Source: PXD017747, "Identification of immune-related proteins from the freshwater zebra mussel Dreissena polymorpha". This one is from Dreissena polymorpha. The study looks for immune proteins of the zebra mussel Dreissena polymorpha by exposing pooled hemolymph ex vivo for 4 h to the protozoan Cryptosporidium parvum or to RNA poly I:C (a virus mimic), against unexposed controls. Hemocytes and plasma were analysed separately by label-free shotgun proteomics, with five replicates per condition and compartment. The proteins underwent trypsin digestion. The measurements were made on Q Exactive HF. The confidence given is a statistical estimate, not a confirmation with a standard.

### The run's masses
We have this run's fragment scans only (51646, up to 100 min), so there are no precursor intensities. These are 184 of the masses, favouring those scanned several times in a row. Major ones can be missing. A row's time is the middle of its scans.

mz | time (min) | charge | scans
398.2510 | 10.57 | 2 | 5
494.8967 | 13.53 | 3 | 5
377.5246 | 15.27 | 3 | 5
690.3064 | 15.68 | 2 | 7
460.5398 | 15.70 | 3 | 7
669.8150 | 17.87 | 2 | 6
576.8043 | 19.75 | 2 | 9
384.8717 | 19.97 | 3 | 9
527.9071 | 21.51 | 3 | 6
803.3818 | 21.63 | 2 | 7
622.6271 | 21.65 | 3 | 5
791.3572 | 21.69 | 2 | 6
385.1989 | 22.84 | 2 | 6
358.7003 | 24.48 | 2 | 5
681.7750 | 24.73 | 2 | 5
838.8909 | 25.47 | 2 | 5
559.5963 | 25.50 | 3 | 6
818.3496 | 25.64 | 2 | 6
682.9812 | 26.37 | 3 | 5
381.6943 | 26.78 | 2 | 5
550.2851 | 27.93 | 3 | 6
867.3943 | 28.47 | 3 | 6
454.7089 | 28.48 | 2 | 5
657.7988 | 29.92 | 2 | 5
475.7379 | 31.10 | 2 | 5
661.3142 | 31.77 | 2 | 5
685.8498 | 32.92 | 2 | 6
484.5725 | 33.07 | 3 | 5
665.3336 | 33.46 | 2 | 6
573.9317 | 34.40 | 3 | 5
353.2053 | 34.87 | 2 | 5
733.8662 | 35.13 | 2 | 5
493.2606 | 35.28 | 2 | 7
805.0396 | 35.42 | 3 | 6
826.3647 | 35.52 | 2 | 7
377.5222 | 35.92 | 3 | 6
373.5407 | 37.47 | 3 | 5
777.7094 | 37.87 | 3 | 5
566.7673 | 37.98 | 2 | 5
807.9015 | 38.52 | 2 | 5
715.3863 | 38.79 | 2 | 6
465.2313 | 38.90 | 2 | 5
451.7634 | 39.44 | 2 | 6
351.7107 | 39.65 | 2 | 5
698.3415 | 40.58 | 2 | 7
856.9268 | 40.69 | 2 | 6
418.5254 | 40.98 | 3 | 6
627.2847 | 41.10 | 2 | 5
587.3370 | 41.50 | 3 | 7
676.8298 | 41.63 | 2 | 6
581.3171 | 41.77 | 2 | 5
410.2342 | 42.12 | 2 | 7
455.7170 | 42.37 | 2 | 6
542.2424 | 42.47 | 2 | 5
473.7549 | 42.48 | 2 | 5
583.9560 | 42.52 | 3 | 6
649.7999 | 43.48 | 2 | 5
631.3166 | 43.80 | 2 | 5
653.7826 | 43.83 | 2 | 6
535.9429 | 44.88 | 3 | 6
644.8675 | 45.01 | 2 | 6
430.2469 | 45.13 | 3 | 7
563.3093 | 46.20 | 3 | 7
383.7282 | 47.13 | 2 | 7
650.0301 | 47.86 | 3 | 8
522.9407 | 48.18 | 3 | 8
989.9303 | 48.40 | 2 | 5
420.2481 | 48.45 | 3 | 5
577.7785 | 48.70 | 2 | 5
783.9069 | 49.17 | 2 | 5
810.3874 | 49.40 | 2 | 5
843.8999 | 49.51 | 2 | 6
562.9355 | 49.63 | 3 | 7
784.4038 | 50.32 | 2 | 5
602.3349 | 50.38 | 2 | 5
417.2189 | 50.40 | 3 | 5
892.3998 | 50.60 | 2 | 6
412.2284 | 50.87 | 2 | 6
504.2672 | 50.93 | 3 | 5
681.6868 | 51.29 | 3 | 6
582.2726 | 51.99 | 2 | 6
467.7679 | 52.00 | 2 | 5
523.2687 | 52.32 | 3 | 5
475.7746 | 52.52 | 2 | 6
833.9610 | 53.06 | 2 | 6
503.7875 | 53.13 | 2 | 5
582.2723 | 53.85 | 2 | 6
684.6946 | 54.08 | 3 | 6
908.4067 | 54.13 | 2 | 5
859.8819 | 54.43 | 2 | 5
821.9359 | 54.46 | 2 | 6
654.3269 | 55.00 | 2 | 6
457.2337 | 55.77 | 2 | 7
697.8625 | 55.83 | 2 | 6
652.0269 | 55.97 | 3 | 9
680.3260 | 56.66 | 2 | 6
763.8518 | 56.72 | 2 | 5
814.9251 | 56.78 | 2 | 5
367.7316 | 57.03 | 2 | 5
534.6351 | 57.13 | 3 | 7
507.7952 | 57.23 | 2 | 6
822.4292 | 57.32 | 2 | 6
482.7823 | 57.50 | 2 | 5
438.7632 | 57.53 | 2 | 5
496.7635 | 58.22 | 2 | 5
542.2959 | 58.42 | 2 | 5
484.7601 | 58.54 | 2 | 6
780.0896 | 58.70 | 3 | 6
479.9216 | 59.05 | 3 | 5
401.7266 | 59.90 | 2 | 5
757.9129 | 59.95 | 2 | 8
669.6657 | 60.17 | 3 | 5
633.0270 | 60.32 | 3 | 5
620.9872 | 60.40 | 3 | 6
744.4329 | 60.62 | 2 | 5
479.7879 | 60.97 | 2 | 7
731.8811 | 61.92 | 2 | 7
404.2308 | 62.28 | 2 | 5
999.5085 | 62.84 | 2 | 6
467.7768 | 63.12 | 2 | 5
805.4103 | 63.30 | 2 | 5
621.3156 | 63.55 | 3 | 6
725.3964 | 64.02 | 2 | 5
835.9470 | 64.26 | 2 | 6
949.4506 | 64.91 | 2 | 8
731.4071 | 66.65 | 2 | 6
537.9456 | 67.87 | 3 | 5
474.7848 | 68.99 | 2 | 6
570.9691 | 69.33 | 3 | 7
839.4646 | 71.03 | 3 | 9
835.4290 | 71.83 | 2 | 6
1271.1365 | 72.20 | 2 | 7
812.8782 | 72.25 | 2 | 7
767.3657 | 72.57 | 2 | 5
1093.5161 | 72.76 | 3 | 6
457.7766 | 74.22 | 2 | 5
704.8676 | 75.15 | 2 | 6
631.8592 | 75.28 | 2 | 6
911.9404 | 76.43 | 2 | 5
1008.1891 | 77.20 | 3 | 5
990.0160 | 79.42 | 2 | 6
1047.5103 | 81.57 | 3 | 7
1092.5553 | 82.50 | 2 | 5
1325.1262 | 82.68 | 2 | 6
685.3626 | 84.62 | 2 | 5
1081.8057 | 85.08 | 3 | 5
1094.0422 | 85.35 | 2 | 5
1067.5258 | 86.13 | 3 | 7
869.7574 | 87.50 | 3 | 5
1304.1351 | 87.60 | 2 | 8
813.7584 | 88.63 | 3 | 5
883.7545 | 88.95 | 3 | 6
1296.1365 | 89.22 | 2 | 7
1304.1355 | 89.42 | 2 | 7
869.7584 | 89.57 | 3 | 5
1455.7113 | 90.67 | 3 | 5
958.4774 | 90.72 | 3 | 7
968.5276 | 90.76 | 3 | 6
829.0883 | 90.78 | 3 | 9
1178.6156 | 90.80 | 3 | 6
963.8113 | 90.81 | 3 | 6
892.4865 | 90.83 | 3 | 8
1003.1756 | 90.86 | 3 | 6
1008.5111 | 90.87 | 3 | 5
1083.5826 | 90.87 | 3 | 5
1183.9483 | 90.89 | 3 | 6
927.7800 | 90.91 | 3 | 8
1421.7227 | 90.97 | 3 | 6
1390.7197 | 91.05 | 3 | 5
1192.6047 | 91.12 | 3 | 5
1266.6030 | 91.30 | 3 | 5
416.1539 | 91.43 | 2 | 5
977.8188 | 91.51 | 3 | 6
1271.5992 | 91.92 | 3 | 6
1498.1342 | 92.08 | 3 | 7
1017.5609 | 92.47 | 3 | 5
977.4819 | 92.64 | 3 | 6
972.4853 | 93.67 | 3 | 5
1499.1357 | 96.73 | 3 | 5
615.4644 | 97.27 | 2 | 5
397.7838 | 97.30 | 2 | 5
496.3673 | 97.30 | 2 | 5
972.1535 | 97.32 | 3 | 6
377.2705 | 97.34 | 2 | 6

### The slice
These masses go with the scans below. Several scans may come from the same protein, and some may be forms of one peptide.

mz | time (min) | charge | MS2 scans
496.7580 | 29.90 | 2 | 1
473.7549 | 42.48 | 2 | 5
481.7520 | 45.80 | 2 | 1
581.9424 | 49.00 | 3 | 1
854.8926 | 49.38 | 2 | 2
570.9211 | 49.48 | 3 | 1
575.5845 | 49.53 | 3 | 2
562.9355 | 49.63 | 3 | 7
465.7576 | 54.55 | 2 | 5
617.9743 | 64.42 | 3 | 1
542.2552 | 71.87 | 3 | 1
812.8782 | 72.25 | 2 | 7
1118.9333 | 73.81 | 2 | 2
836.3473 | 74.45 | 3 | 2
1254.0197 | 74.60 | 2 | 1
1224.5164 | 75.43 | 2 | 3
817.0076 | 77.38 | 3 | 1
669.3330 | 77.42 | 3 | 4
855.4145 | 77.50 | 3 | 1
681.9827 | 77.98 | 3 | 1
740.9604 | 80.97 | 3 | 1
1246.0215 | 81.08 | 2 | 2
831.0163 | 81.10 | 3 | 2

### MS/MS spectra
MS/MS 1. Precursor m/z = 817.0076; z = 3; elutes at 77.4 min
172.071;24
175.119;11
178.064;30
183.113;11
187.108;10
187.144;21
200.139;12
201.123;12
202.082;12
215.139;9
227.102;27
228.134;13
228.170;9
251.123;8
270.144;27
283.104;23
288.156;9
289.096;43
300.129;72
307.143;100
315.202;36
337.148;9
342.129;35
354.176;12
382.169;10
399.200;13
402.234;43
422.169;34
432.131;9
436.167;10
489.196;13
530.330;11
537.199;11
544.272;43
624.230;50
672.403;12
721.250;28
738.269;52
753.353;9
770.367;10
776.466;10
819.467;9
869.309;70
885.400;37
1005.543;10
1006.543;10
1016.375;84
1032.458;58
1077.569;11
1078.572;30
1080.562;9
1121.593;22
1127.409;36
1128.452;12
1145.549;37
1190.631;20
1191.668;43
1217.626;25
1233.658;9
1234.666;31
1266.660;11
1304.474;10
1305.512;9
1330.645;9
Annotated peaks: 202.082 int(NS) | 227.102 int(PE) | 228.170 b2 | 289.096 int(C(+57.02)Q) | 307.143 y2 | 342.129 int(N(+0.98)PE) | 422.169 y3 | 436.167 int(C(+57.02)QF) | 489.196 int(PEDF) | 537.199 y4 | 544.272 b5 | 624.230 y5 | 721.250 y6-NH3 | 738.269 y6 | 753.353 b7-NH3 | 770.367 b7 | 869.309 y7 | 885.400 b8 | 1016.375 y8 | 1032.458 b9 | 1127.409 y9-NH3 | 1145.549 b10 | 1304.474 y10
Likeliest peptide: VKNSN(+0.98)PEDFLC(+57.02)QFMNSDDC(+57.02)K - low; or VKN(+0.98)SNPEDFLC(+57.02)QFMNSDDC(+57.02)K - low
Same sequence; the site is what is uncertain.

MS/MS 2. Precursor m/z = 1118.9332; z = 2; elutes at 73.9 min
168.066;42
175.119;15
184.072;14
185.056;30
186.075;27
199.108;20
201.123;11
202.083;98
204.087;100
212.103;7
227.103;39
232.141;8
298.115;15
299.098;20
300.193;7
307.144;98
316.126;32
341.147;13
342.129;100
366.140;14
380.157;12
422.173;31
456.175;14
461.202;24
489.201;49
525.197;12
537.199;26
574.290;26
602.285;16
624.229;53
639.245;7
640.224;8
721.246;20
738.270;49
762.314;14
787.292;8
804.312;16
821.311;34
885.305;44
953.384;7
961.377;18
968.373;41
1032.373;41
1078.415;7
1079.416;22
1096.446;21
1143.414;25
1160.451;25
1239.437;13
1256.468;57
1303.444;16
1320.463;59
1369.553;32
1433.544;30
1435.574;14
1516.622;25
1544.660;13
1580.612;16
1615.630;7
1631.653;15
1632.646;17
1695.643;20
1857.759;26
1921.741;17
Annotated peaks: 184.072 b2-H2O | 185.056 b2-NH3 | 199.108 int(PE-CO) | 202.083 b2 | 212.103 int(NP) | 227.103 int(PE) | 298.115 b3-H2O | 299.098 b3-NH3 | 307.144 y2 | 316.126 b3 | 341.147 int(NPE) | 342.129 int(PED) | 422.173 y3 | 456.175 int(NPED) | 489.201 int(PEDF) | 525.197 b5-NH3 | 537.199 y4 | 602.285 int(PEDFL) | 624.229 y5 | 639.245 b6-H2O | 640.224 b6-NH3 | 721.246 y6-NH3 | 738.270 y6 | 762.314 int(PEDFLC(+57.02)) | 787.292 b7-NH3 | 804.312 b7 | 821.311 y7-CH4SO | 885.305 y7 | 961.377 y15²⁺ | 968.373 y8-CH4SO | 1032.373 y8 | 1143.414 y9-NH3 | 1160.451 y9 | 1256.468 y10-CH4SO | 1303.444 y10-NH3 | 1320.463 y10 | 1369.553 y11-CH4SO | 1433.544 y11 | 1516.622 y12-CH4SO | 1580.612 y12 | 1631.653 y13-CH4SO | 1632.646 y13-CH4SO iso1 | 1695.643 y13 | 1921.741 y15
Likeliest peptide: NSNPEDFLC(+57.02)QFM(+15.99)NSDDC(+57.02)K - high

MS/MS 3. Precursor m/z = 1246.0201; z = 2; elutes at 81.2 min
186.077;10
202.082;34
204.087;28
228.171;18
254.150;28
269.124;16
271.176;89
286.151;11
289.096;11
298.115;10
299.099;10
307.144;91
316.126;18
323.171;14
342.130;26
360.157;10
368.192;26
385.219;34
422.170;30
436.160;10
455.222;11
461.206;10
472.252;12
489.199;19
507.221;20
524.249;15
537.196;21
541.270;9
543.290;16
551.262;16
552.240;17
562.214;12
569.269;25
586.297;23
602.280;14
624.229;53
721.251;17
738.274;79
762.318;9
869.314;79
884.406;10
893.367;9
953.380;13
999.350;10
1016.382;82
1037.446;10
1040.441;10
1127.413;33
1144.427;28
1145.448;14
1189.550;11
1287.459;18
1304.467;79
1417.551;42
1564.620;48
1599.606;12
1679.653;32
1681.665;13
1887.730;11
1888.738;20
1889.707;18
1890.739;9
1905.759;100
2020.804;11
Against scan 2, the neutral mass is about 254.17 Da heavier. Recurring here: that scan's y2, y3, y4, y5 and y6.
Annotated peaks: 202.082 int(NS) | 254.150 b2-NH3 | 271.176 b2 | 286.151 int(K(+43.01)N) | 289.096 int(C(+57.02)Q) | 298.115 int(NSN-H2O) | 307.144 y2 | 316.126 int(NSN) | 342.130 int(PED) | 368.192 b3-NH3 | 385.219 b3 | 422.170 y3 | 455.222 b4-NH3 | 472.252 b4 | 489.199 int(PEDF) | 537.196 y4 | 569.269 b5-NH3 | 586.297 b5 | 602.280 int(PEDFL) | 624.229 y5 | 721.251 y6-NH3 | 738.274 y6 | 762.318 int(PEDFLC(+57.02)) | 869.314 y7 | 953.380 y15²⁺ | 999.350 y8-NH3 | 1016.382 y8 | 1127.413 y9-NH3 | 1144.427 y9 | 1287.459 y10-NH3 | 1304.467 y10 | 1417.551 y11 | 1564.620 y12 | 1679.653 y13 | 1887.730 y15-H2O | 1888.738 y15-NH3 | 1905.759 y15
Likeliest peptide: VK(+43.01)NSNPEDFLC(+57.02)QFMNSDDC(+57.02)K - fairly high

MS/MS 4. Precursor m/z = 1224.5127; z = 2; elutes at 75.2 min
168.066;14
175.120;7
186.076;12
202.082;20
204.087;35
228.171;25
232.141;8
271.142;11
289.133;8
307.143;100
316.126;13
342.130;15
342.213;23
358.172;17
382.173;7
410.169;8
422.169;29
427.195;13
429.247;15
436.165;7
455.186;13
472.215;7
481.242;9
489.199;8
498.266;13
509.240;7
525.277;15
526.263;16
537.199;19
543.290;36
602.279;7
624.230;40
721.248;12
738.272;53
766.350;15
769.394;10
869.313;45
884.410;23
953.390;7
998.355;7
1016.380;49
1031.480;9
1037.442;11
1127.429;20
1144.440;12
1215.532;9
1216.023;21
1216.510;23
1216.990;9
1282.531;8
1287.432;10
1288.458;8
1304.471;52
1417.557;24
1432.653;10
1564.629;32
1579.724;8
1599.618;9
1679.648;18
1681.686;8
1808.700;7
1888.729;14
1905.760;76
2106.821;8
Relative to scan 3, the neutral mass is about 43.01 Da lighter. Recurring here: scan 3's y7, y8, y9, y10, y11, y12, y13 and y15. Moved by the same mass: that scan's b3 to 342.213, b4 to 429.247, b5 to 543.290.
Annotated peaks: 202.082 int(NS) | 228.171 b2 | 289.133 y2-H2O | 307.143 y2 | 316.126 int(NSN) | 342.130 int(PED) | 342.213 b3 | 422.169 y3 | 429.247 b4 | 436.165 int(C(+57.02)QF) | 489.199 int(PEDF) | 525.277 b5-H2O | 526.263 b5-NH3 | 537.199 y4 | 543.290 b5 | 602.279 int(PEDFL) | 624.230 y5 | 721.248 y6-NH3 | 738.272 y6 | 869.313 y7 | 884.410 b8 | 1016.380 y8 | 1031.480 b9 | 1144.440 y9 | 1304.471 y10 | 1417.557 y11 | 1432.653 b12 | 1564.629 y12 | 1579.724 b13 | 1679.648 y13 | 1808.700 y14 | 1888.729 y15-NH3 | 1905.760 y15 | 2106.821 y17
Likeliest peptide: VKNSNPEDFLC(+57.02)QFMNSDDC(+57.02)K - high

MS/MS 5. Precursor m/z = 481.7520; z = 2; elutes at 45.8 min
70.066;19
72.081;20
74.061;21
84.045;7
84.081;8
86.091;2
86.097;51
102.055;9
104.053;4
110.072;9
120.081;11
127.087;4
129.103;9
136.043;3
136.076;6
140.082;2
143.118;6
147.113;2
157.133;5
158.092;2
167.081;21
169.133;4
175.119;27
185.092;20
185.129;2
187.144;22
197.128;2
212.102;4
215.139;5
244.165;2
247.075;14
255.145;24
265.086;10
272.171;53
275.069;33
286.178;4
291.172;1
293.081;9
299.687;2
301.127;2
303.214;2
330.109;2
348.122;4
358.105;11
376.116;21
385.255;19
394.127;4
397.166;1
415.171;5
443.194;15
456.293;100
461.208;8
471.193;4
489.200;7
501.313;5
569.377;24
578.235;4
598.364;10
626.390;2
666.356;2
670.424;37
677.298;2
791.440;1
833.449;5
Annotated peaks: 70.066 imm(P) | 74.061 imm(T) | 84.045 imm(E-H2O) | 86.097 imm(L/I) | 102.055 a1 | 104.053 imm(M) | 157.133 int(IA-CO) | 158.092 y1-NH3 | 175.119 y1 | 185.129 int(IA) | 187.144 int(TI-CO) | 197.128 int(TI-H2O) | 215.139 int(TI) | 255.145 y2-NH3 | 265.086 a2 | 272.171 y2 | 275.069 b2-H2O | 286.178 int(TIA) | 293.081 b2 | 376.116 b3-H2O | 385.255 y3 | 394.127 b3 | 456.293 y4 | 489.200 b4-H2O | 569.377 y5 | 670.424 y6 | 833.449 y7
Likeliest peptide: EM(+31.99)TIAIPR - fairly high

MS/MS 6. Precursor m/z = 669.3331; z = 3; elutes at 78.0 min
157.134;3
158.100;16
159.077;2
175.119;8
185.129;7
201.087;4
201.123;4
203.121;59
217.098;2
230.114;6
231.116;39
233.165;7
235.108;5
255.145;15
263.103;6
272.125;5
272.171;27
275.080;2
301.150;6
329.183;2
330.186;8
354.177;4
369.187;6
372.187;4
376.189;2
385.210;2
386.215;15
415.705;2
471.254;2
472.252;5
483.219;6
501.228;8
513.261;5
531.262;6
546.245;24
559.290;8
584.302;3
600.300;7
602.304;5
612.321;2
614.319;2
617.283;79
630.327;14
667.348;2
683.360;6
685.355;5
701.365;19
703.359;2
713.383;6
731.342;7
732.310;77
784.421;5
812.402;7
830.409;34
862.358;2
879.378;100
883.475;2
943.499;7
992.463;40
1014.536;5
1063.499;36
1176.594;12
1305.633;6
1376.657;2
Annotated peaks: 157.134 int(IA-CO) | 159.077 int(TG) | 175.119 y1 | 185.129 int(IA) | 201.087 int(AE) | 201.123 int(VT) | 203.121 a2 | 230.114 int(TGA) | 231.116 b2 | 235.108 int(FD-CO) | 255.145 y2-NH3 | 263.103 int(FD) | 272.125 int(AAE) | 272.171 y2 | 275.080 int(C(+57.02)N) | 301.150 int(TGAA) | 329.183 int(VTGA) | 330.186 b3 | 369.187 y3-NH3 | 376.189 int(LFD) | 385.210 int(AAEI) | 386.215 y3 | 546.245 y4 | 559.290 b6 | 612.321 b7-H2O | 617.283 y5 | 630.327 b7 | 683.360 b8-H2O | 701.365 b8 | 732.310 y6 | 812.402 b9-H2O | 830.409 b9 | 862.358 y7-NH3 | 879.378 y7 | 943.499 b10 | 992.463 y8 | 1014.536 b11 | 1063.499 y9 | 1176.594 y10 | 1305.633 y11 | 1376.657 y12
Likeliest peptide: MVVTGAAAEIALFDAC(+57.02)NPR - high

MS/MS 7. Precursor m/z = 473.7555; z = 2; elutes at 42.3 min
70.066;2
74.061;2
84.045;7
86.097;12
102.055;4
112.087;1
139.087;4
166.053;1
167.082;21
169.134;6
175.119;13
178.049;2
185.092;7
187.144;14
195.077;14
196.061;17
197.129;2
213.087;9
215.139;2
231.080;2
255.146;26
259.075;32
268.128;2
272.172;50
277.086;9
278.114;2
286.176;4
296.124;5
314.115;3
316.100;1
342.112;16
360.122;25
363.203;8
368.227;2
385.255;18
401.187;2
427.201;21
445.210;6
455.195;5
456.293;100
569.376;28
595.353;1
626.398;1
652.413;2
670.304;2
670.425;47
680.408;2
Compared with scan 5, the neutral mass is about 15.99 Da lighter. Recurring here: that scan's y1, y2, y3, y4, y5 and y6. Shifted by that mass: that scan's b2 to 277.086.
Annotated peaks: 70.066 imm(P) | 74.061 imm(T) | 84.045 imm(E-H2O) | 86.097 imm(L/I) | 102.055 a1 | 112.087 imm(R-NH3) | 175.119 y1 | 187.144 int(TI-CO) | 197.129 int(TI-H2O) | 213.087 b2-CH4SO | 215.139 int(TI) | 255.146 y2-NH3 | 259.075 b2-H2O | 272.172 y2 | 277.086 b2 | 286.176 int(TIA) | 360.122 b3-H2O | 368.227 y3-NH3 | 385.255 y3 | 456.293 y4 | 569.376 y5 | 652.413 y6-H2O | 670.425 y6
Likeliest peptide: EM(+15.99)TIAIPR - high

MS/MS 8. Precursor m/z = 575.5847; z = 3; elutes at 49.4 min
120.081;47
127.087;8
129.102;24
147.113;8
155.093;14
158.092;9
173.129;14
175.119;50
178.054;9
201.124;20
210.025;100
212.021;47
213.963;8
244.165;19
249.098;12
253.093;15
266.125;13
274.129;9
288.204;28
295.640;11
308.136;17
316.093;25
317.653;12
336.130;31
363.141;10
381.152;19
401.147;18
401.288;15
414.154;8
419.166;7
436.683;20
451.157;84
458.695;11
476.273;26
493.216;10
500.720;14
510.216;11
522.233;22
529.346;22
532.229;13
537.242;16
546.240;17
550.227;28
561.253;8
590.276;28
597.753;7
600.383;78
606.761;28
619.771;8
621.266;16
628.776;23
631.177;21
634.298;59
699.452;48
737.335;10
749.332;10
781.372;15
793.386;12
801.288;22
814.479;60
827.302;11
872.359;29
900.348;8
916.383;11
Annotated peaks: 120.081 imm(F) | 158.092 y1-NH3 | 175.119 y1 | 249.098 b2-NH3 | 266.125 b2 | 316.093 b5²⁺ | 317.653 y5²⁺ | 363.141 b3-H2O | 381.152 b3 | 414.154 b7-H2O²⁺ | 419.166 y3-NH3 | 537.242 y4 | 546.240 b9²⁺ | 631.177 b5 | 634.298 y5 | 781.372 y6 | 827.302 b7-H2O
Likeliest peptide: HQDPDITVFPTC(+57.02)TR plus a potassium ion in place of a proton (+37.956 Da), site not determined - fairly high

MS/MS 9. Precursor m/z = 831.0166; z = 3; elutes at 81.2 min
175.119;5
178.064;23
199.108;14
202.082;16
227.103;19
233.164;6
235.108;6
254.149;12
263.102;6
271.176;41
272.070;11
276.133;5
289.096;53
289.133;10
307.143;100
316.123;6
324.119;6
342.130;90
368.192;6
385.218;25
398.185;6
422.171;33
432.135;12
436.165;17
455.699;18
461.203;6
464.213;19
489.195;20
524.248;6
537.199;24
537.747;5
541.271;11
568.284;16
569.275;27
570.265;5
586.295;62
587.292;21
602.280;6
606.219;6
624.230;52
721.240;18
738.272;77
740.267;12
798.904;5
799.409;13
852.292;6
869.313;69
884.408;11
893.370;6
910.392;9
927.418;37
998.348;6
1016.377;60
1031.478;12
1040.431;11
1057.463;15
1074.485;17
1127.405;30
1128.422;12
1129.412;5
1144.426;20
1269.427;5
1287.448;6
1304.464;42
Annotated peaks: 199.108 int(PE-CO) | 202.082 int(NS) | 227.103 int(PE) | 235.108 int(DF-CO) | 254.149 b2-NH3 | 263.102 int(DF) | 271.176 b2 | 276.133 int(QF) | 289.096 int(C(+57.02)Q) | 289.133 y2-H2O | 307.143 y2 | 316.123 int(NSN) | 324.119 int(PED-H2O) | 342.130 int(PED) | 368.192 b3-NH3 | 385.218 b3 | 398.185 b7-NH3²⁺ | 422.171 y3 | 432.135 int(NSDD) | 436.165 int(C(+57.02)QF) | 455.699 b8-NH3²⁺ | 464.213 b8²⁺ | 489.195 int(PEDF) | 537.199 y4 | 537.747 b9²⁺ | 568.284 b5-H2O | 586.295 b5 | 602.280 int(PEDFL) | 606.219 y5-H2O | 624.230 y5 | 721.240 y6-NH3 | 738.272 y6 | 852.292 y7-NH3 | 869.313 y7 | 910.392 b8-NH3 | 927.418 b8 | 1016.377 y8 | 1057.463 b9-NH3 | 1074.485 b9 | 1127.405 y9-NH3 | 1287.448 y10-NH3 | 1304.464 y10
Likeliest peptide: VK(+43.01)NSNPEDFLC(+57.02)QFMNSDDC(+57.02)K - low; or (+43.01)-VKNSNPEDFLC(+57.02)QFMNSDDC(+57.02)K - low
Same sequence; the site is what is uncertain.

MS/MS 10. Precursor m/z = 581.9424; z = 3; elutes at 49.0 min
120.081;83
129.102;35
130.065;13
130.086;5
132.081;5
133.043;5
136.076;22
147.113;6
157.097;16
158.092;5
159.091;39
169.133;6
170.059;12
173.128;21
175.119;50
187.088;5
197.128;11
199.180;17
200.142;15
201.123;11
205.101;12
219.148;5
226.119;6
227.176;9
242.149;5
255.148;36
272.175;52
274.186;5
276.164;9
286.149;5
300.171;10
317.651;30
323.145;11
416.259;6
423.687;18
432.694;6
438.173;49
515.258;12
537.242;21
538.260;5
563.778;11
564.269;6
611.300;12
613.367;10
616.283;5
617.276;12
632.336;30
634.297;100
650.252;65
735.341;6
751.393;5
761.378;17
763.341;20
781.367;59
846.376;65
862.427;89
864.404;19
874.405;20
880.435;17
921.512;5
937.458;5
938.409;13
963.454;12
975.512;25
Relative to scan 8, this peptide measures about 19.07 Da heavier. Shared peaks include scan 8's y1, y4, y5, y5²⁺ and y6. Moved by the same mass: that scan's b5 to 650.252.
Annotated peaks: 120.081 imm(F) | 133.043 imm(C(cam)) | 158.092 y1-NH3 | 173.128 int(TV-CO) | 175.119 y1 | 201.123 int(TV) | 276.164 y2 | 317.651 y5²⁺ | 323.145 b2 | 423.687 b7-H2O²⁺ | 432.694 b7²⁺ | 438.173 b3 | 537.242 y4 | 616.283 y5-H2O | 617.276 y5-NH3 | 634.297 y5 | 650.252 b5 | 735.341 a6 | 763.341 b6 | 781.367 y6 | 846.376 b7-H2O | 862.427 y7-H2O | 880.435 y7 | 963.454 b8
Likeliest peptide: H(+57.02)QDPDITVFPTC(+57.02)TR - low; or (+57.02)-HQDPDITVFPTC(+57.02)TR - very low
Same sequence; the site is what is uncertain.

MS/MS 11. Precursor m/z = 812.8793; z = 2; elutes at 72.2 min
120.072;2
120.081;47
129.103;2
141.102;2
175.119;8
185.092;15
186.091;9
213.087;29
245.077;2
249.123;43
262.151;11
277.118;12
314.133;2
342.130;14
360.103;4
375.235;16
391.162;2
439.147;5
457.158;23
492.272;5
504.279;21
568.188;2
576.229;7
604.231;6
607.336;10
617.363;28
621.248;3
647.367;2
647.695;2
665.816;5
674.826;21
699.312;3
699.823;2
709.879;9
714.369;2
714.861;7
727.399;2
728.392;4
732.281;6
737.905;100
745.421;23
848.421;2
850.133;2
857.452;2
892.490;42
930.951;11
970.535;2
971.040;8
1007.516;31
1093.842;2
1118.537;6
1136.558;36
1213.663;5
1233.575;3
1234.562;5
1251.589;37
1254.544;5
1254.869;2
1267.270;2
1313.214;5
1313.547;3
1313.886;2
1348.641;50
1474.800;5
Annotated peaks: 120.081 imm(F) | 175.119 y1 | 185.092 int(PD-CO) | 213.087 int(PD) | 245.077 int(DE) | 249.123 a2 | 262.151 y2 | 277.118 b2 | 342.130 int(EPD) | 360.103 int(DED) | 375.235 y3 | 391.162 int(DFQ) | 457.158 int(PDED) | 504.279 y4 | 617.363 y5 | 665.816 y11-H2O²⁺ | 674.826 y11²⁺ | 728.392 y6-NH3 | 732.281 int(PDEDFQ) | 745.421 y6 | 892.490 y7 | 1007.516 y8 | 1136.558 y9 | 1233.575 y10-H2O | 1234.562 y10-NH3 | 1251.589 y10 | 1348.641 y11
Likeliest peptide: FEPDEDFQLELSR - high

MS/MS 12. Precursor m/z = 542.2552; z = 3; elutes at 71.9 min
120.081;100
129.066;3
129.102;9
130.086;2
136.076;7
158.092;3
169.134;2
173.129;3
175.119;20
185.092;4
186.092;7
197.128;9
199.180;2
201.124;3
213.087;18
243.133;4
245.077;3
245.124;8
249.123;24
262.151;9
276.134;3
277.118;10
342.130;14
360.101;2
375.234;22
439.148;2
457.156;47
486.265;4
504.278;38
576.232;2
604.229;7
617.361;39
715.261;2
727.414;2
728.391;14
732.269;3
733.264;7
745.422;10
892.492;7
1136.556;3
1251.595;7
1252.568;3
Same neutral mass as scan 11, at another charge and at about the same time. The peaks in common include scan 11's y2, y3, y4, y5, y6, y7, y9 and y10.
Annotated peaks: 120.081 imm(F) | 158.092 y1-NH3 | 173.129 int(LS-CO) | 175.119 y1 | 185.092 int(PD-CO) | 201.124 int(LS) | 213.087 int(PD) | 243.133 int(LE) | 245.077 int(DE) | 245.124 y2-NH3 | 249.123 a2 | 262.151 y2 | 276.134 int(FQ) | 277.118 b2 | 342.130 int(EPD) | 360.101 int(DED) | 375.234 y3 | 457.156 int(PDED) | 486.265 y4-H2O | 504.278 y4 | 617.361 y5 | 715.261 b6-H2O | 727.414 y6-H2O | 728.391 y6-NH3 | 733.264 b6 | 745.422 y6 | 892.492 y7 | 1136.556 y9 | 1251.595 y10
Likeliest peptide: FEPDEDFQLELSR - high

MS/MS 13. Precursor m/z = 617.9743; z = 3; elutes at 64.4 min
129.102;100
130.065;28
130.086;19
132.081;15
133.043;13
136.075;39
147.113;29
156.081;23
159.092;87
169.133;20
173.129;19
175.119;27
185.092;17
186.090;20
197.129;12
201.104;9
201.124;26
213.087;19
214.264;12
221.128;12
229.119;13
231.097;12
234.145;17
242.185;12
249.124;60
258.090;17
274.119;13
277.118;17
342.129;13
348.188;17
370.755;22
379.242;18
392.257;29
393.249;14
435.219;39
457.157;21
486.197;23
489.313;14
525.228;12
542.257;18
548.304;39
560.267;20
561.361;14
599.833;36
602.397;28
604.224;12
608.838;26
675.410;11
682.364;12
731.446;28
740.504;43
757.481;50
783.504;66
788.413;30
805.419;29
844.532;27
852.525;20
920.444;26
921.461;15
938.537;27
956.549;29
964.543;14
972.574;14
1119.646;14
Relative to scan 11, the neutral mass is about 227.16 Da heavier. The peaks in common include that scan's b2. Moved by the same mass: that scan's y2 to 489.313 (y4 here), y3 to 602.397 (y5 here), y4 to 731.446 (y6 here), y5 to 844.532 (y7 here), y6 to 972.574 (y8 here).
Annotated peaks: 129.102 y1-H2O | 130.086 y1-NH3 | 147.113 y1 | 249.124 a2 | 277.118 b2 | 342.129 int(EPD) | 457.157 int(PDED) | 489.313 y4 | 602.397 y5 | 604.224 int(PDEDF) | 608.838 y10-H2O²⁺ | 682.364 y11²⁺ | 731.446 y6 | 788.413 y13²⁺ | 844.532 y7 | 972.574 y8 | 1119.646 y9
Likeliest peptide: FEPDEDFQLELSRVK - high

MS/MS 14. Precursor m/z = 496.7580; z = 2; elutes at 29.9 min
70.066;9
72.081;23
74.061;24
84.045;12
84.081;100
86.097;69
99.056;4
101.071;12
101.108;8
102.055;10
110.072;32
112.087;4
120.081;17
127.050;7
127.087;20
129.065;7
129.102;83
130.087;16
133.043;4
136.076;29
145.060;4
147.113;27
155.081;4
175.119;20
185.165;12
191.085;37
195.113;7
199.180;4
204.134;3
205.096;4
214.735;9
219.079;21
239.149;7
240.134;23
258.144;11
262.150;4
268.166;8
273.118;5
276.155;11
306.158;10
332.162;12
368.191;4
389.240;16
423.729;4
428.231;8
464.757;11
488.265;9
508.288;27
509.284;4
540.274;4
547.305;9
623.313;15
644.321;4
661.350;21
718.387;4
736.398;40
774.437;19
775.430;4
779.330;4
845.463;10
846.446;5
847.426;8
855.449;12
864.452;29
Annotated peaks: 72.081 imm(V) | 74.061 imm(T) | 84.045 imm(E-H2O) | 84.081 imm(K-NH3) | 86.097 imm(L/I) | 101.108 imm(K) | 102.055 imm(E) | 129.102 y1-H2O | 130.087 y1-NH3 | 147.113 y1 | 155.081 b2-CH4SO | 191.085 a2 | 219.079 b2 | 258.144 y2-H2O | 268.166 b3-CH4SO | 276.155 y2 | 332.162 b3 | 464.757 prec-CH4SO²⁺ | 547.305 y5 | 644.321 y6-NH3 | 661.350 y6 | 774.437 y7
Likeliest peptide: AM(+15.99)LNATVEK - medium

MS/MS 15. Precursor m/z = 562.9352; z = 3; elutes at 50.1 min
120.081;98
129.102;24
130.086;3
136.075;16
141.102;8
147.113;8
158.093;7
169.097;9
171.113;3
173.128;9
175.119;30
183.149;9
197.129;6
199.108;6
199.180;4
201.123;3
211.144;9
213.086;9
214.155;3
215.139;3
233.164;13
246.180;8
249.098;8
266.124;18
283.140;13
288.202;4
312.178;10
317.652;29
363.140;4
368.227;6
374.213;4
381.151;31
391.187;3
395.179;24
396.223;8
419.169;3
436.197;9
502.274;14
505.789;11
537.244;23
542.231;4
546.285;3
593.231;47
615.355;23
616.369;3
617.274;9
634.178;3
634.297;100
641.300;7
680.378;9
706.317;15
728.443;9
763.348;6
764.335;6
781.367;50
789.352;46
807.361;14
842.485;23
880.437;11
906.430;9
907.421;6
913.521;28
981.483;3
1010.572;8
Relative to scan 8, this peptide measures about 37.95 Da lighter. Recurring here: scan 8's b2, b3, y1, y4, y5, y5²⁺ and y6. Shifted by that mass: that scan's b5 to 593.231.
Annotated peaks: 120.081 imm(F) | 158.093 y1-NH3 | 171.113 int(PT-CO) | 173.128 int(TV-CO) | 175.119 y1 | 197.129 int(IT-H2O) | 199.108 int(PT) | 201.123 int(TV) | 213.086 int(DP) | 215.139 int(IT) | 249.098 b2-NH3 | 266.124 b2 | 317.652 y5²⁺ | 363.140 b3-H2O | 381.151 b3 | 391.187 y6²⁺ | 395.179 b7-H2O²⁺ | 419.169 y3-NH3 | 436.197 y3 | 537.244 y4 | 593.231 b5 | 617.274 y5-NH3 | 634.297 y5 | 706.317 b6 | 763.348 y6-H2O | 764.335 y6-NH3 | 781.367 y6 | 789.352 b7-H2O | 807.361 b7 | 880.437 y7 | 906.430 b8 | 981.483 y8
Likeliest peptide: HQDPDITVFPTC(+57.02)TR - high

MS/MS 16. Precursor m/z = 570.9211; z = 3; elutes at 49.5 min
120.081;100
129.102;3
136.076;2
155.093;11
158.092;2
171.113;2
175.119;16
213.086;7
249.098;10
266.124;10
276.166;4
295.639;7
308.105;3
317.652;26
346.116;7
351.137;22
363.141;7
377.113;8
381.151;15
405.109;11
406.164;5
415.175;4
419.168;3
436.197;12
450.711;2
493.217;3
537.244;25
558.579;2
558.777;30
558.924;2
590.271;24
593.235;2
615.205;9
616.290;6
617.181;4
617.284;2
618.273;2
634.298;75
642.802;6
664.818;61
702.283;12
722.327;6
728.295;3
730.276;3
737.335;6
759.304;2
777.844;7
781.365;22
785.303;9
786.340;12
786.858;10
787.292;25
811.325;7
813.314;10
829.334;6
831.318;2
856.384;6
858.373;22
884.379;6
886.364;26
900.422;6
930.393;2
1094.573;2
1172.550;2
Against scan 15, this peptide measures about 23.96 Da heavier. Recurring here: scan 15's b2, b3, y1, y3, y4, y5, y5²⁺ and y6. Moved by the same mass: scan 15's b6 to 730.276, b7 to 831.318, b8 to 930.393.
Annotated peaks: 120.081 imm(F) | 158.092 y1-NH3 | 175.119 y1 | 213.086 int(DP) | 249.098 b2-NH3 | 266.124 b2 | 276.166 y2 | 317.652 y5²⁺ | 363.141 b3-H2O | 381.151 b3 | 419.168 y3-NH3 | 436.197 y3 | 537.244 y4 | 616.290 y5-H2O | 617.284 y10²⁺ | 634.298 y5 | 702.283 a6 | 730.276 b6 | 781.365 y6 | 813.314 b7-H2O | 831.318 b7 | 930.393 b8 | 1094.573 y9
Likeliest peptide: HQDPDITVFPTC(+57.02)TR plus an aluminium ion in place of three protons (+23.958 Da), site not determined - fairly high

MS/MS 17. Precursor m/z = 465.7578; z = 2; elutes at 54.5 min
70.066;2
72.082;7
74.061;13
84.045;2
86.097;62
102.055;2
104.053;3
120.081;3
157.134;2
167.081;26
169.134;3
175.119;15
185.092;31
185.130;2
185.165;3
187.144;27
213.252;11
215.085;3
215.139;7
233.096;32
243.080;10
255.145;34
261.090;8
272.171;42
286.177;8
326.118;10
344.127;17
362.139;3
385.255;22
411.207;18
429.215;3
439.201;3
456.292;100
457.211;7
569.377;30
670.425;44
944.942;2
Relative to scan 7, the neutral mass is about 16.00 Da lighter. Shared peaks include that scan's y1, y2, y3, y4, y5 and y6. Moved by the same mass: that scan's b2 to 261.090.
Annotated peaks: 70.066 imm(P) | 74.061 imm(T) | 84.045 imm(E-H2O) | 86.097 imm(L/I) | 102.055 a1 | 104.053 imm(M) | 157.134 int(IA-CO) | 175.119 y1 | 185.130 int(IA) | 187.144 int(TI-CO) | 215.139 int(TI) | 233.096 a2 | 243.080 b2-H2O | 255.145 y2-NH3 | 261.090 b2 | 272.171 y2 | 286.177 int(TIA) | 344.127 b3-H2O | 362.139 b3 | 385.255 y3 | 456.292 y4 | 457.211 b4-H2O | 569.377 y5 | 670.425 y6
Likeliest peptide: EMTIAIPR - high

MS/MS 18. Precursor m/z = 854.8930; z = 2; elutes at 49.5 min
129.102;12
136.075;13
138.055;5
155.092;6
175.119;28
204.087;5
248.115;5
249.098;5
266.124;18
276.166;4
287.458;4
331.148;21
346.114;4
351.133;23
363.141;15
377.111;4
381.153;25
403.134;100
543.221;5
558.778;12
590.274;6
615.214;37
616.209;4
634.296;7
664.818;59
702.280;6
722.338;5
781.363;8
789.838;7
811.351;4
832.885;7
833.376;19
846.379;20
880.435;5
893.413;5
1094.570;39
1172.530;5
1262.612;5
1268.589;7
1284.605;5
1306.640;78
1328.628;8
Against scan 15, this peptide measures about 21.99 Da heavier. Shared peaks include that scan's b2, y1, y5, y6 and y7. Moved by the same mass: that scan's b3 to 403.134, b5 to 615.214.
Annotated peaks: 175.119 y1 | 248.115 b2-H2O | 249.098 b2-NH3 | 266.124 b2 | 276.166 y2 | 403.134 b3 | 615.214 b5 | 634.296 y5 | 722.338 y12²⁺ | 781.363 y6 | 846.379 prec-NH3²⁺ | 880.435 y7 | 1094.570 y9 | 1172.530 b10 | 1306.640 y11
Likeliest peptide: HQDPDITVFPTC(+57.02)TR plus a sodium ion in place of a proton (+21.982 Da), site not determined - fairly high

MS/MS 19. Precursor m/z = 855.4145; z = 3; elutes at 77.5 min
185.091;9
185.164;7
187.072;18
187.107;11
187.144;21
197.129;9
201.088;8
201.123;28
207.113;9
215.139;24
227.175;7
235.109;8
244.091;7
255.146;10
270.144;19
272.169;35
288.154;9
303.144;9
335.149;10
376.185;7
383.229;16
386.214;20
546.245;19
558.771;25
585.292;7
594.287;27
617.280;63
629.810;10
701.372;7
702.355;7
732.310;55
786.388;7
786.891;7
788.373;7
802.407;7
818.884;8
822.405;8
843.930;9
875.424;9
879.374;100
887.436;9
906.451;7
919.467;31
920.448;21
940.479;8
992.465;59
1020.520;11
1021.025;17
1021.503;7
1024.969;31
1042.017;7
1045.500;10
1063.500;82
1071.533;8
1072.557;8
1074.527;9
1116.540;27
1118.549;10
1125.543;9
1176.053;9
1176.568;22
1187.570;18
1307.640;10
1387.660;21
Annotated peaks: 187.072 b2 | 201.088 int(EA) | 201.123 int(VT) | 244.091 int(AN(+0.98)G) | 255.146 y2-NH3 | 272.169 y2 | 376.185 int(LFD) | 386.214 y3 | 546.245 y4 | 558.771 b12²⁺ | 585.292 b13-H2O²⁺ | 594.287 b13²⁺ | 617.280 y5 | 629.810 b14²⁺ | 732.310 y6 | 786.388 b17²⁺ | 786.891 b17²⁺ iso1 | 788.373 b8 | 879.374 y7 | 887.436 b9 | 992.465 y8 | 1045.500 b11 | 1063.500 y9 | 1116.540 b12 | 1176.568 y10 | 1187.570 b13 | 1387.660 b15
Likeliest peptide: GEAN(+0.98)GKMVVTGAAAEIALFDAC(+57.02)NPR picked at isotope +1 - fairly high

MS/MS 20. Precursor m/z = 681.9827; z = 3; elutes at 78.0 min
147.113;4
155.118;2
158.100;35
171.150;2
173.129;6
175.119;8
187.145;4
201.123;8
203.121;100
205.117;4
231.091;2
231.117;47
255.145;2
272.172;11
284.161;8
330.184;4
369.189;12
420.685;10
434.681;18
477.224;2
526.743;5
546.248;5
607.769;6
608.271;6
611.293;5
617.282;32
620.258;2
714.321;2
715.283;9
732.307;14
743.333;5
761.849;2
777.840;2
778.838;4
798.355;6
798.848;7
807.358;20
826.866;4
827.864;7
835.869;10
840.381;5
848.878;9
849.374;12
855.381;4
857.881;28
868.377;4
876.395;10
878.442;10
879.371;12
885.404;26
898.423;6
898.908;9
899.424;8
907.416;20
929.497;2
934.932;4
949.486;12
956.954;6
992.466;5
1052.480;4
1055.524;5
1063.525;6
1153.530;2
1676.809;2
Against scan 6, this peptide measures about 37.95 Da heavier. Recurring here: scan 6's b3, y1, y2, y4, y5, y6, y7 and y8. Moved by the same mass: scan 6's b11 to 1052.480.
Annotated peaks: 173.129 int(VT-CO) | 175.119 y1 | 201.123 int(VT) | 203.121 a2 | 231.117 b2 | 255.145 y2-NH3 | 272.172 y2 | 330.184 b3 | 369.189 y3-NH3 | 546.248 y4 | 617.282 y5 | 715.283 y6-NH3 | 732.307 y6 | 743.333 y13²⁺ | 778.838 y14²⁺ | 798.355 y15-H2O²⁺ | 798.848 y15-NH3²⁺ | 807.358 y15²⁺ | 848.878 y16-H2O²⁺ | 849.374 y16-NH3²⁺ | 857.881 y16²⁺ | 879.371 y7 | 898.423 y17-H2O²⁺ | 898.908 y17-NH3²⁺ | 907.416 y17²⁺ | 956.954 y18²⁺ | 992.466 y8 | 1052.480 b11
Likeliest peptide: MVVTGAAAEIALFDAC(+57.02)NPR with a calcium ion in place of two protons (+37.947 Da); the site is not settled - fairly high

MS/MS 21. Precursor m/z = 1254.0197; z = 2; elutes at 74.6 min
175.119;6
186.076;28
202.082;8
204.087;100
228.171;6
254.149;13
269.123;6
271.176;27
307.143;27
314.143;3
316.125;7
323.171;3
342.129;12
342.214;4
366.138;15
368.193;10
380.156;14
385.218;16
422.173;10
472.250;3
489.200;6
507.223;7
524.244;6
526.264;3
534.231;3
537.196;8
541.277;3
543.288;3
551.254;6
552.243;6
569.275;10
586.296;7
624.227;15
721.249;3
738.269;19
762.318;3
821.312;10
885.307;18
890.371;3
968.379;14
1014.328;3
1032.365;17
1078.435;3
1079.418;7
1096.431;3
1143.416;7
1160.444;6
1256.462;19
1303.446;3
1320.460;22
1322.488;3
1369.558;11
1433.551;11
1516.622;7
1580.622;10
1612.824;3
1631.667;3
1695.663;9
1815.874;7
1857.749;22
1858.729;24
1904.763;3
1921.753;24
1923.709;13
Relative to scan 3, the neutral mass is about 16.00 Da heavier. The peaks in common include that scan's b3, b4, b5, y2, y3, y4, y5 and y6. Moved by the same mass: scan 3's y7 to 885.307, y8 to 1032.365, y9 to 1160.444, y10 to 1320.460, y11 to 1433.551.
Annotated peaks: 202.082 int(NS) | 254.149 b2-NH3 | 271.176 b2 | 307.143 y2 | 316.125 int(NSN) | 342.129 int(PED) | 368.193 b3-NH3 | 385.218 b3 | 422.173 y3 | 472.250 b4 | 489.200 int(PEDF) | 537.196 y4 | 569.275 b5-NH3 | 586.296 b5 | 624.227 y5 | 721.249 y6-NH3 | 738.269 y6 | 821.312 y7-CH4SO | 885.307 y7 | 968.379 y8-CH4SO | 1032.365 y8 | 1096.431 y9-CH4SO | 1143.416 y9-NH3 | 1160.444 y9 | 1256.462 y10-CH4SO | 1303.446 y10-NH3 | 1320.460 y10 | 1369.558 y11-CH4SO | 1433.551 y11 | 1516.622 y12-CH4SO | 1580.622 y12 | 1695.663 y13 | 1857.749 y15-CH4SO | 1921.753 y15
Likeliest peptide: VK(+43.01)NSNPEDFLC(+57.02)QFM(+15.99)NSDDC(+57.02)K - fairly high

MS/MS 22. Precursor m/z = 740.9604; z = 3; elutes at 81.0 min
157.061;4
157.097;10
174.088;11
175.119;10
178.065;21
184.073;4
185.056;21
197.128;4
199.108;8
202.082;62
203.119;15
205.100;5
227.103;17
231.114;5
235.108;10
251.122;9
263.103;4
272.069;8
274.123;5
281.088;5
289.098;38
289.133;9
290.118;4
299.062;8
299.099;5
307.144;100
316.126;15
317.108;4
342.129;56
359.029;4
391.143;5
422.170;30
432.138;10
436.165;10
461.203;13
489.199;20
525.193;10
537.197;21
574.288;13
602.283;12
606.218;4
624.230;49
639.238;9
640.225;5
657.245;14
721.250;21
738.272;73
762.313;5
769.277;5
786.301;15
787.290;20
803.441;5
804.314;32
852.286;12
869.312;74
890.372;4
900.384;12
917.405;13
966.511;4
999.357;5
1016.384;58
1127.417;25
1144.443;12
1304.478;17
Compared with scan 2, the neutral mass is about 15.99 Da lighter. Recurring here: that scan's b2, b3, b7, y2, y3, y4, y5 and y6. Moved by the same mass: that scan's y7 to 869.312, y8 to 1016.384, y9 to 1144.443, y10 to 1304.478.
Annotated peaks: 174.088 a2 | 184.073 b2-H2O | 185.056 b2-NH3 | 199.108 int(PE-CO) | 202.082 b2 | 227.103 int(PE) | 235.108 int(DF-CO) | 263.103 int(DF) | 274.123 int(LC(+57.02)) | 289.098 int(C(+57.02)Q) | 289.133 y2-H2O | 290.118 y2-NH3 | 299.099 b3-NH3 | 307.144 y2 | 316.126 b3 | 317.108 int(NSD) | 342.129 int(PED) | 422.170 y3 | 432.138 int(NSDD) | 436.165 int(C(+57.02)QF) | 489.199 int(PEDF) | 525.193 b5-NH3 | 537.197 y4 | 602.283 int(PEDFL) | 606.218 y5-H2O | 624.230 y5 | 639.238 b6-H2O | 640.225 b6-NH3 | 657.245 b6 | 721.250 y6-NH3 | 738.272 y6 | 762.313 int(PEDFLC(+57.02)) | 786.301 b7-H2O | 787.290 b7-NH3 | 804.314 b7 | 852.286 y7-NH3 | 869.312 y7 | 900.384 b8-NH3 | 917.405 b8 | 999.357 y8-NH3 | 1016.384 y8 | 1127.417 y9-NH3 | 1144.443 y9 | 1304.478 y10
Likeliest peptide: NSNPEDFLC(+57.02)QFMNSDDC(+57.02)K - high

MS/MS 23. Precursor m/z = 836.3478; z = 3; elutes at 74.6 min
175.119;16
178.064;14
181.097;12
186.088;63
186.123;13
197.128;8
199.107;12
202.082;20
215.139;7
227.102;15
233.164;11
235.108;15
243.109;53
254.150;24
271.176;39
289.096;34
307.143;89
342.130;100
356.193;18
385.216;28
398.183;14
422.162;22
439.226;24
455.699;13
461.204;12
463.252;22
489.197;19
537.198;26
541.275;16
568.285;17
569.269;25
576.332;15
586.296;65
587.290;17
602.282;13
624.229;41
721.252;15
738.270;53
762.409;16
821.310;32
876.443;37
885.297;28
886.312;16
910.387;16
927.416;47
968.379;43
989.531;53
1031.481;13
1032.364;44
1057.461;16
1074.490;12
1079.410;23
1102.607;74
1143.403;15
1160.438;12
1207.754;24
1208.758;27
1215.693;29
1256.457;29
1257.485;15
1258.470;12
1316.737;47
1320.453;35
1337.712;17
Same neutral mass as scan 21, at another charge and at about the same time. Shared peaks include scan 21's y2, y4, y5, y6, y7, y8, y9 and y10.
Annotated peaks: 254.150 b2-NH3 | 271.176 b2 | 307.143 y2 | 342.130 int(PED) | 385.216 b3 | 398.183 b7-NH3²⁺ | 455.699 b8-NH3²⁺ | 489.197 int(PEDF) | 537.198 y4 | 568.285 b5-H2O | 569.269 b5-NH3 | 586.296 b5 | 602.282 int(PEDFL) | 624.229 y5 | 721.252 y6-NH3 | 738.270 y6 | 821.310 y7-CH4SO | 885.297 y7 | 910.387 b8-NH3 | 927.416 b8 | 968.379 y8-CH4SO | 1032.364 y8 | 1057.461 b9-NH3 | 1074.490 b9 | 1143.403 y9-NH3 | 1160.438 y9 | 1320.453 y10
Likeliest peptide: VK(+43.01)NSNPEDFLC(+57.02)QFM(+15.99)NSDDC(+57.02)K - medium; or (+43.01)-VKNSNPEDFLC(+57.02)QFM(+15.99)NSDDC(+57.02)K - very low
Same sequence; the site is what is uncertain.

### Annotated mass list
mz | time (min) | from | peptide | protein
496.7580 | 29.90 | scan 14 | AM(+15.99)LNATVEK (uncertain) | Platelet-derived growth factor (PDGF) family profile domain-containing protein (A0A9D4QTC7), if the peptide is right
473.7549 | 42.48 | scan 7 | EM(+15.99)TIAIPR | Platelet-derived growth factor (PDGF) family profile domain-containing protein (A0A9D4QTC7)
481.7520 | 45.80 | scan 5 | EM(+31.99)TIAIPR | Platelet-derived growth factor (PDGF) family profile domain-containing protein (A0A9D4QTC7)
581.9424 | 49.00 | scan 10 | H(+57.02)QDPDITVFPTC(+57.02)TR (uncertain) | Platelet-derived growth factor (PDGF) family profile domain-containing protein (A0A9D4QTC7), if the peptide is right
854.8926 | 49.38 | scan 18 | HQDPDITVFPTC(+57.02)TR and a sodium ion in place of a proton (+21.982 Da), position not fixed by the fragments | Platelet-derived growth factor (PDGF) family profile domain-containing protein (A0A9D4QTC7)
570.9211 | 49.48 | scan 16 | HQDPDITVFPTC(+57.02)TR with an aluminium ion in place of three protons (+23.958 Da); the site is not settled | Platelet-derived growth factor (PDGF) family profile domain-containing protein (A0A9D4QTC7)
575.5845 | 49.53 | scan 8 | HQDPDITVFPTC(+57.02)TR + a potassium ion in place of a proton (+37.956 Da) (site open) | Platelet-derived growth factor (PDGF) family profile domain-containing protein (A0A9D4QTC7)
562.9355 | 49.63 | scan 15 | HQDPDITVFPTC(+57.02)TR | Platelet-derived growth factor (PDGF) family profile domain-containing protein (A0A9D4QTC7)
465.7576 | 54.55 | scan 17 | EMTIAIPR | Platelet-derived growth factor (PDGF) family profile domain-containing protein (A0A9D4QTC7)
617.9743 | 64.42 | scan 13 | FEPDEDFQLELSRVK | Platelet-derived growth factor (PDGF) family profile domain-containing protein (A0A9D4QTC7)
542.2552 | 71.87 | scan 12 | FEPDEDFQLELSR | Platelet-derived growth factor (PDGF) family profile domain-containing protein (A0A9D4QTC7)
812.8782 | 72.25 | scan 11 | FEPDEDFQLELSR | Platelet-derived growth factor (PDGF) family profile domain-containing protein (A0A9D4QTC7)
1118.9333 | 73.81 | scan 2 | NSNPEDFLC(+57.02)QFM(+15.99)NSDDC(+57.02)K | Platelet-derived growth factor (PDGF) family profile domain-containing protein (A0A9D4QTC7)
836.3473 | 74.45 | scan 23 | VK(+43.01)NSNPEDFLC(+57.02)QFM(+15.99)NSDDC(+57.02)K (site uncertain) | Platelet-derived growth factor (PDGF) family profile domain-containing protein (A0A9D4QTC7)
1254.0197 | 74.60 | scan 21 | VK(+43.01)NSNPEDFLC(+57.02)QFM(+15.99)NSDDC(+57.02)K | Platelet-derived growth factor (PDGF) family profile domain-containing protein (A0A9D4QTC7)
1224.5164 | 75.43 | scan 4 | VKNSNPEDFLC(+57.02)QFMNSDDC(+57.02)K | Platelet-derived growth factor (PDGF) family profile domain-containing protein (A0A9D4QTC7)
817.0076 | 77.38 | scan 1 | VKNSN(+0.98)PEDFLC(+57.02)QFMNSDDC(+57.02)K (site uncertain) | Platelet-derived growth factor (PDGF) family profile domain-containing protein (A0A9D4QTC7)
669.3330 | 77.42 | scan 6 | MVVTGAAAEIALFDAC(+57.02)NPR | Platelet-derived growth factor (PDGF) family profile domain-containing protein (A0A9D4QTC7)
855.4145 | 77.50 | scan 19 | GEAN(+0.98)GKMVVTGAAAEIALFDAC(+57.02)NPR picked at isotope +1 | Platelet-derived growth factor (PDGF) family profile domain-containing protein (A0A9D4QTC7)
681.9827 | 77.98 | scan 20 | MVVTGAAAEIALFDAC(+57.02)NPR plus a calcium ion in place of two protons (+37.947 Da), site not determined | Platelet-derived growth factor (PDGF) family profile domain-containing protein (A0A9D4QTC7)
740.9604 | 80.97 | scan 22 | NSNPEDFLC(+57.02)QFMNSDDC(+57.02)K | Platelet-derived growth factor (PDGF) family profile domain-containing protein (A0A9D4QTC7)
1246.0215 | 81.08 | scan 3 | VK(+43.01)NSNPEDFLC(+57.02)QFMNSDDC(+57.02)K | Platelet-derived growth factor (PDGF) family profile domain-containing protein (A0A9D4QTC7)
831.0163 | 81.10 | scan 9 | VK(+43.01)NSNPEDFLC(+57.02)QFMNSDDC(+57.02)K (site uncertain) | Platelet-derived growth factor (PDGF) family profile domain-containing protein (A0A9D4QTC7)

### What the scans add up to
- Scans 1, 2, 3, 4, 5, 6, 7, 8, 9, 11, 12, 13, 15, 16, 17, 18, 19, 20, 21, 22 and 23: 8 peptides of Platelet-derived growth factor (PDGF) family profile domain-containing protein (DPMN_116218, A0A9D4QTC7). These scans cover residues 18-50 and 60-106 of its 363 residues. Scans 10 and 14 may belong here too.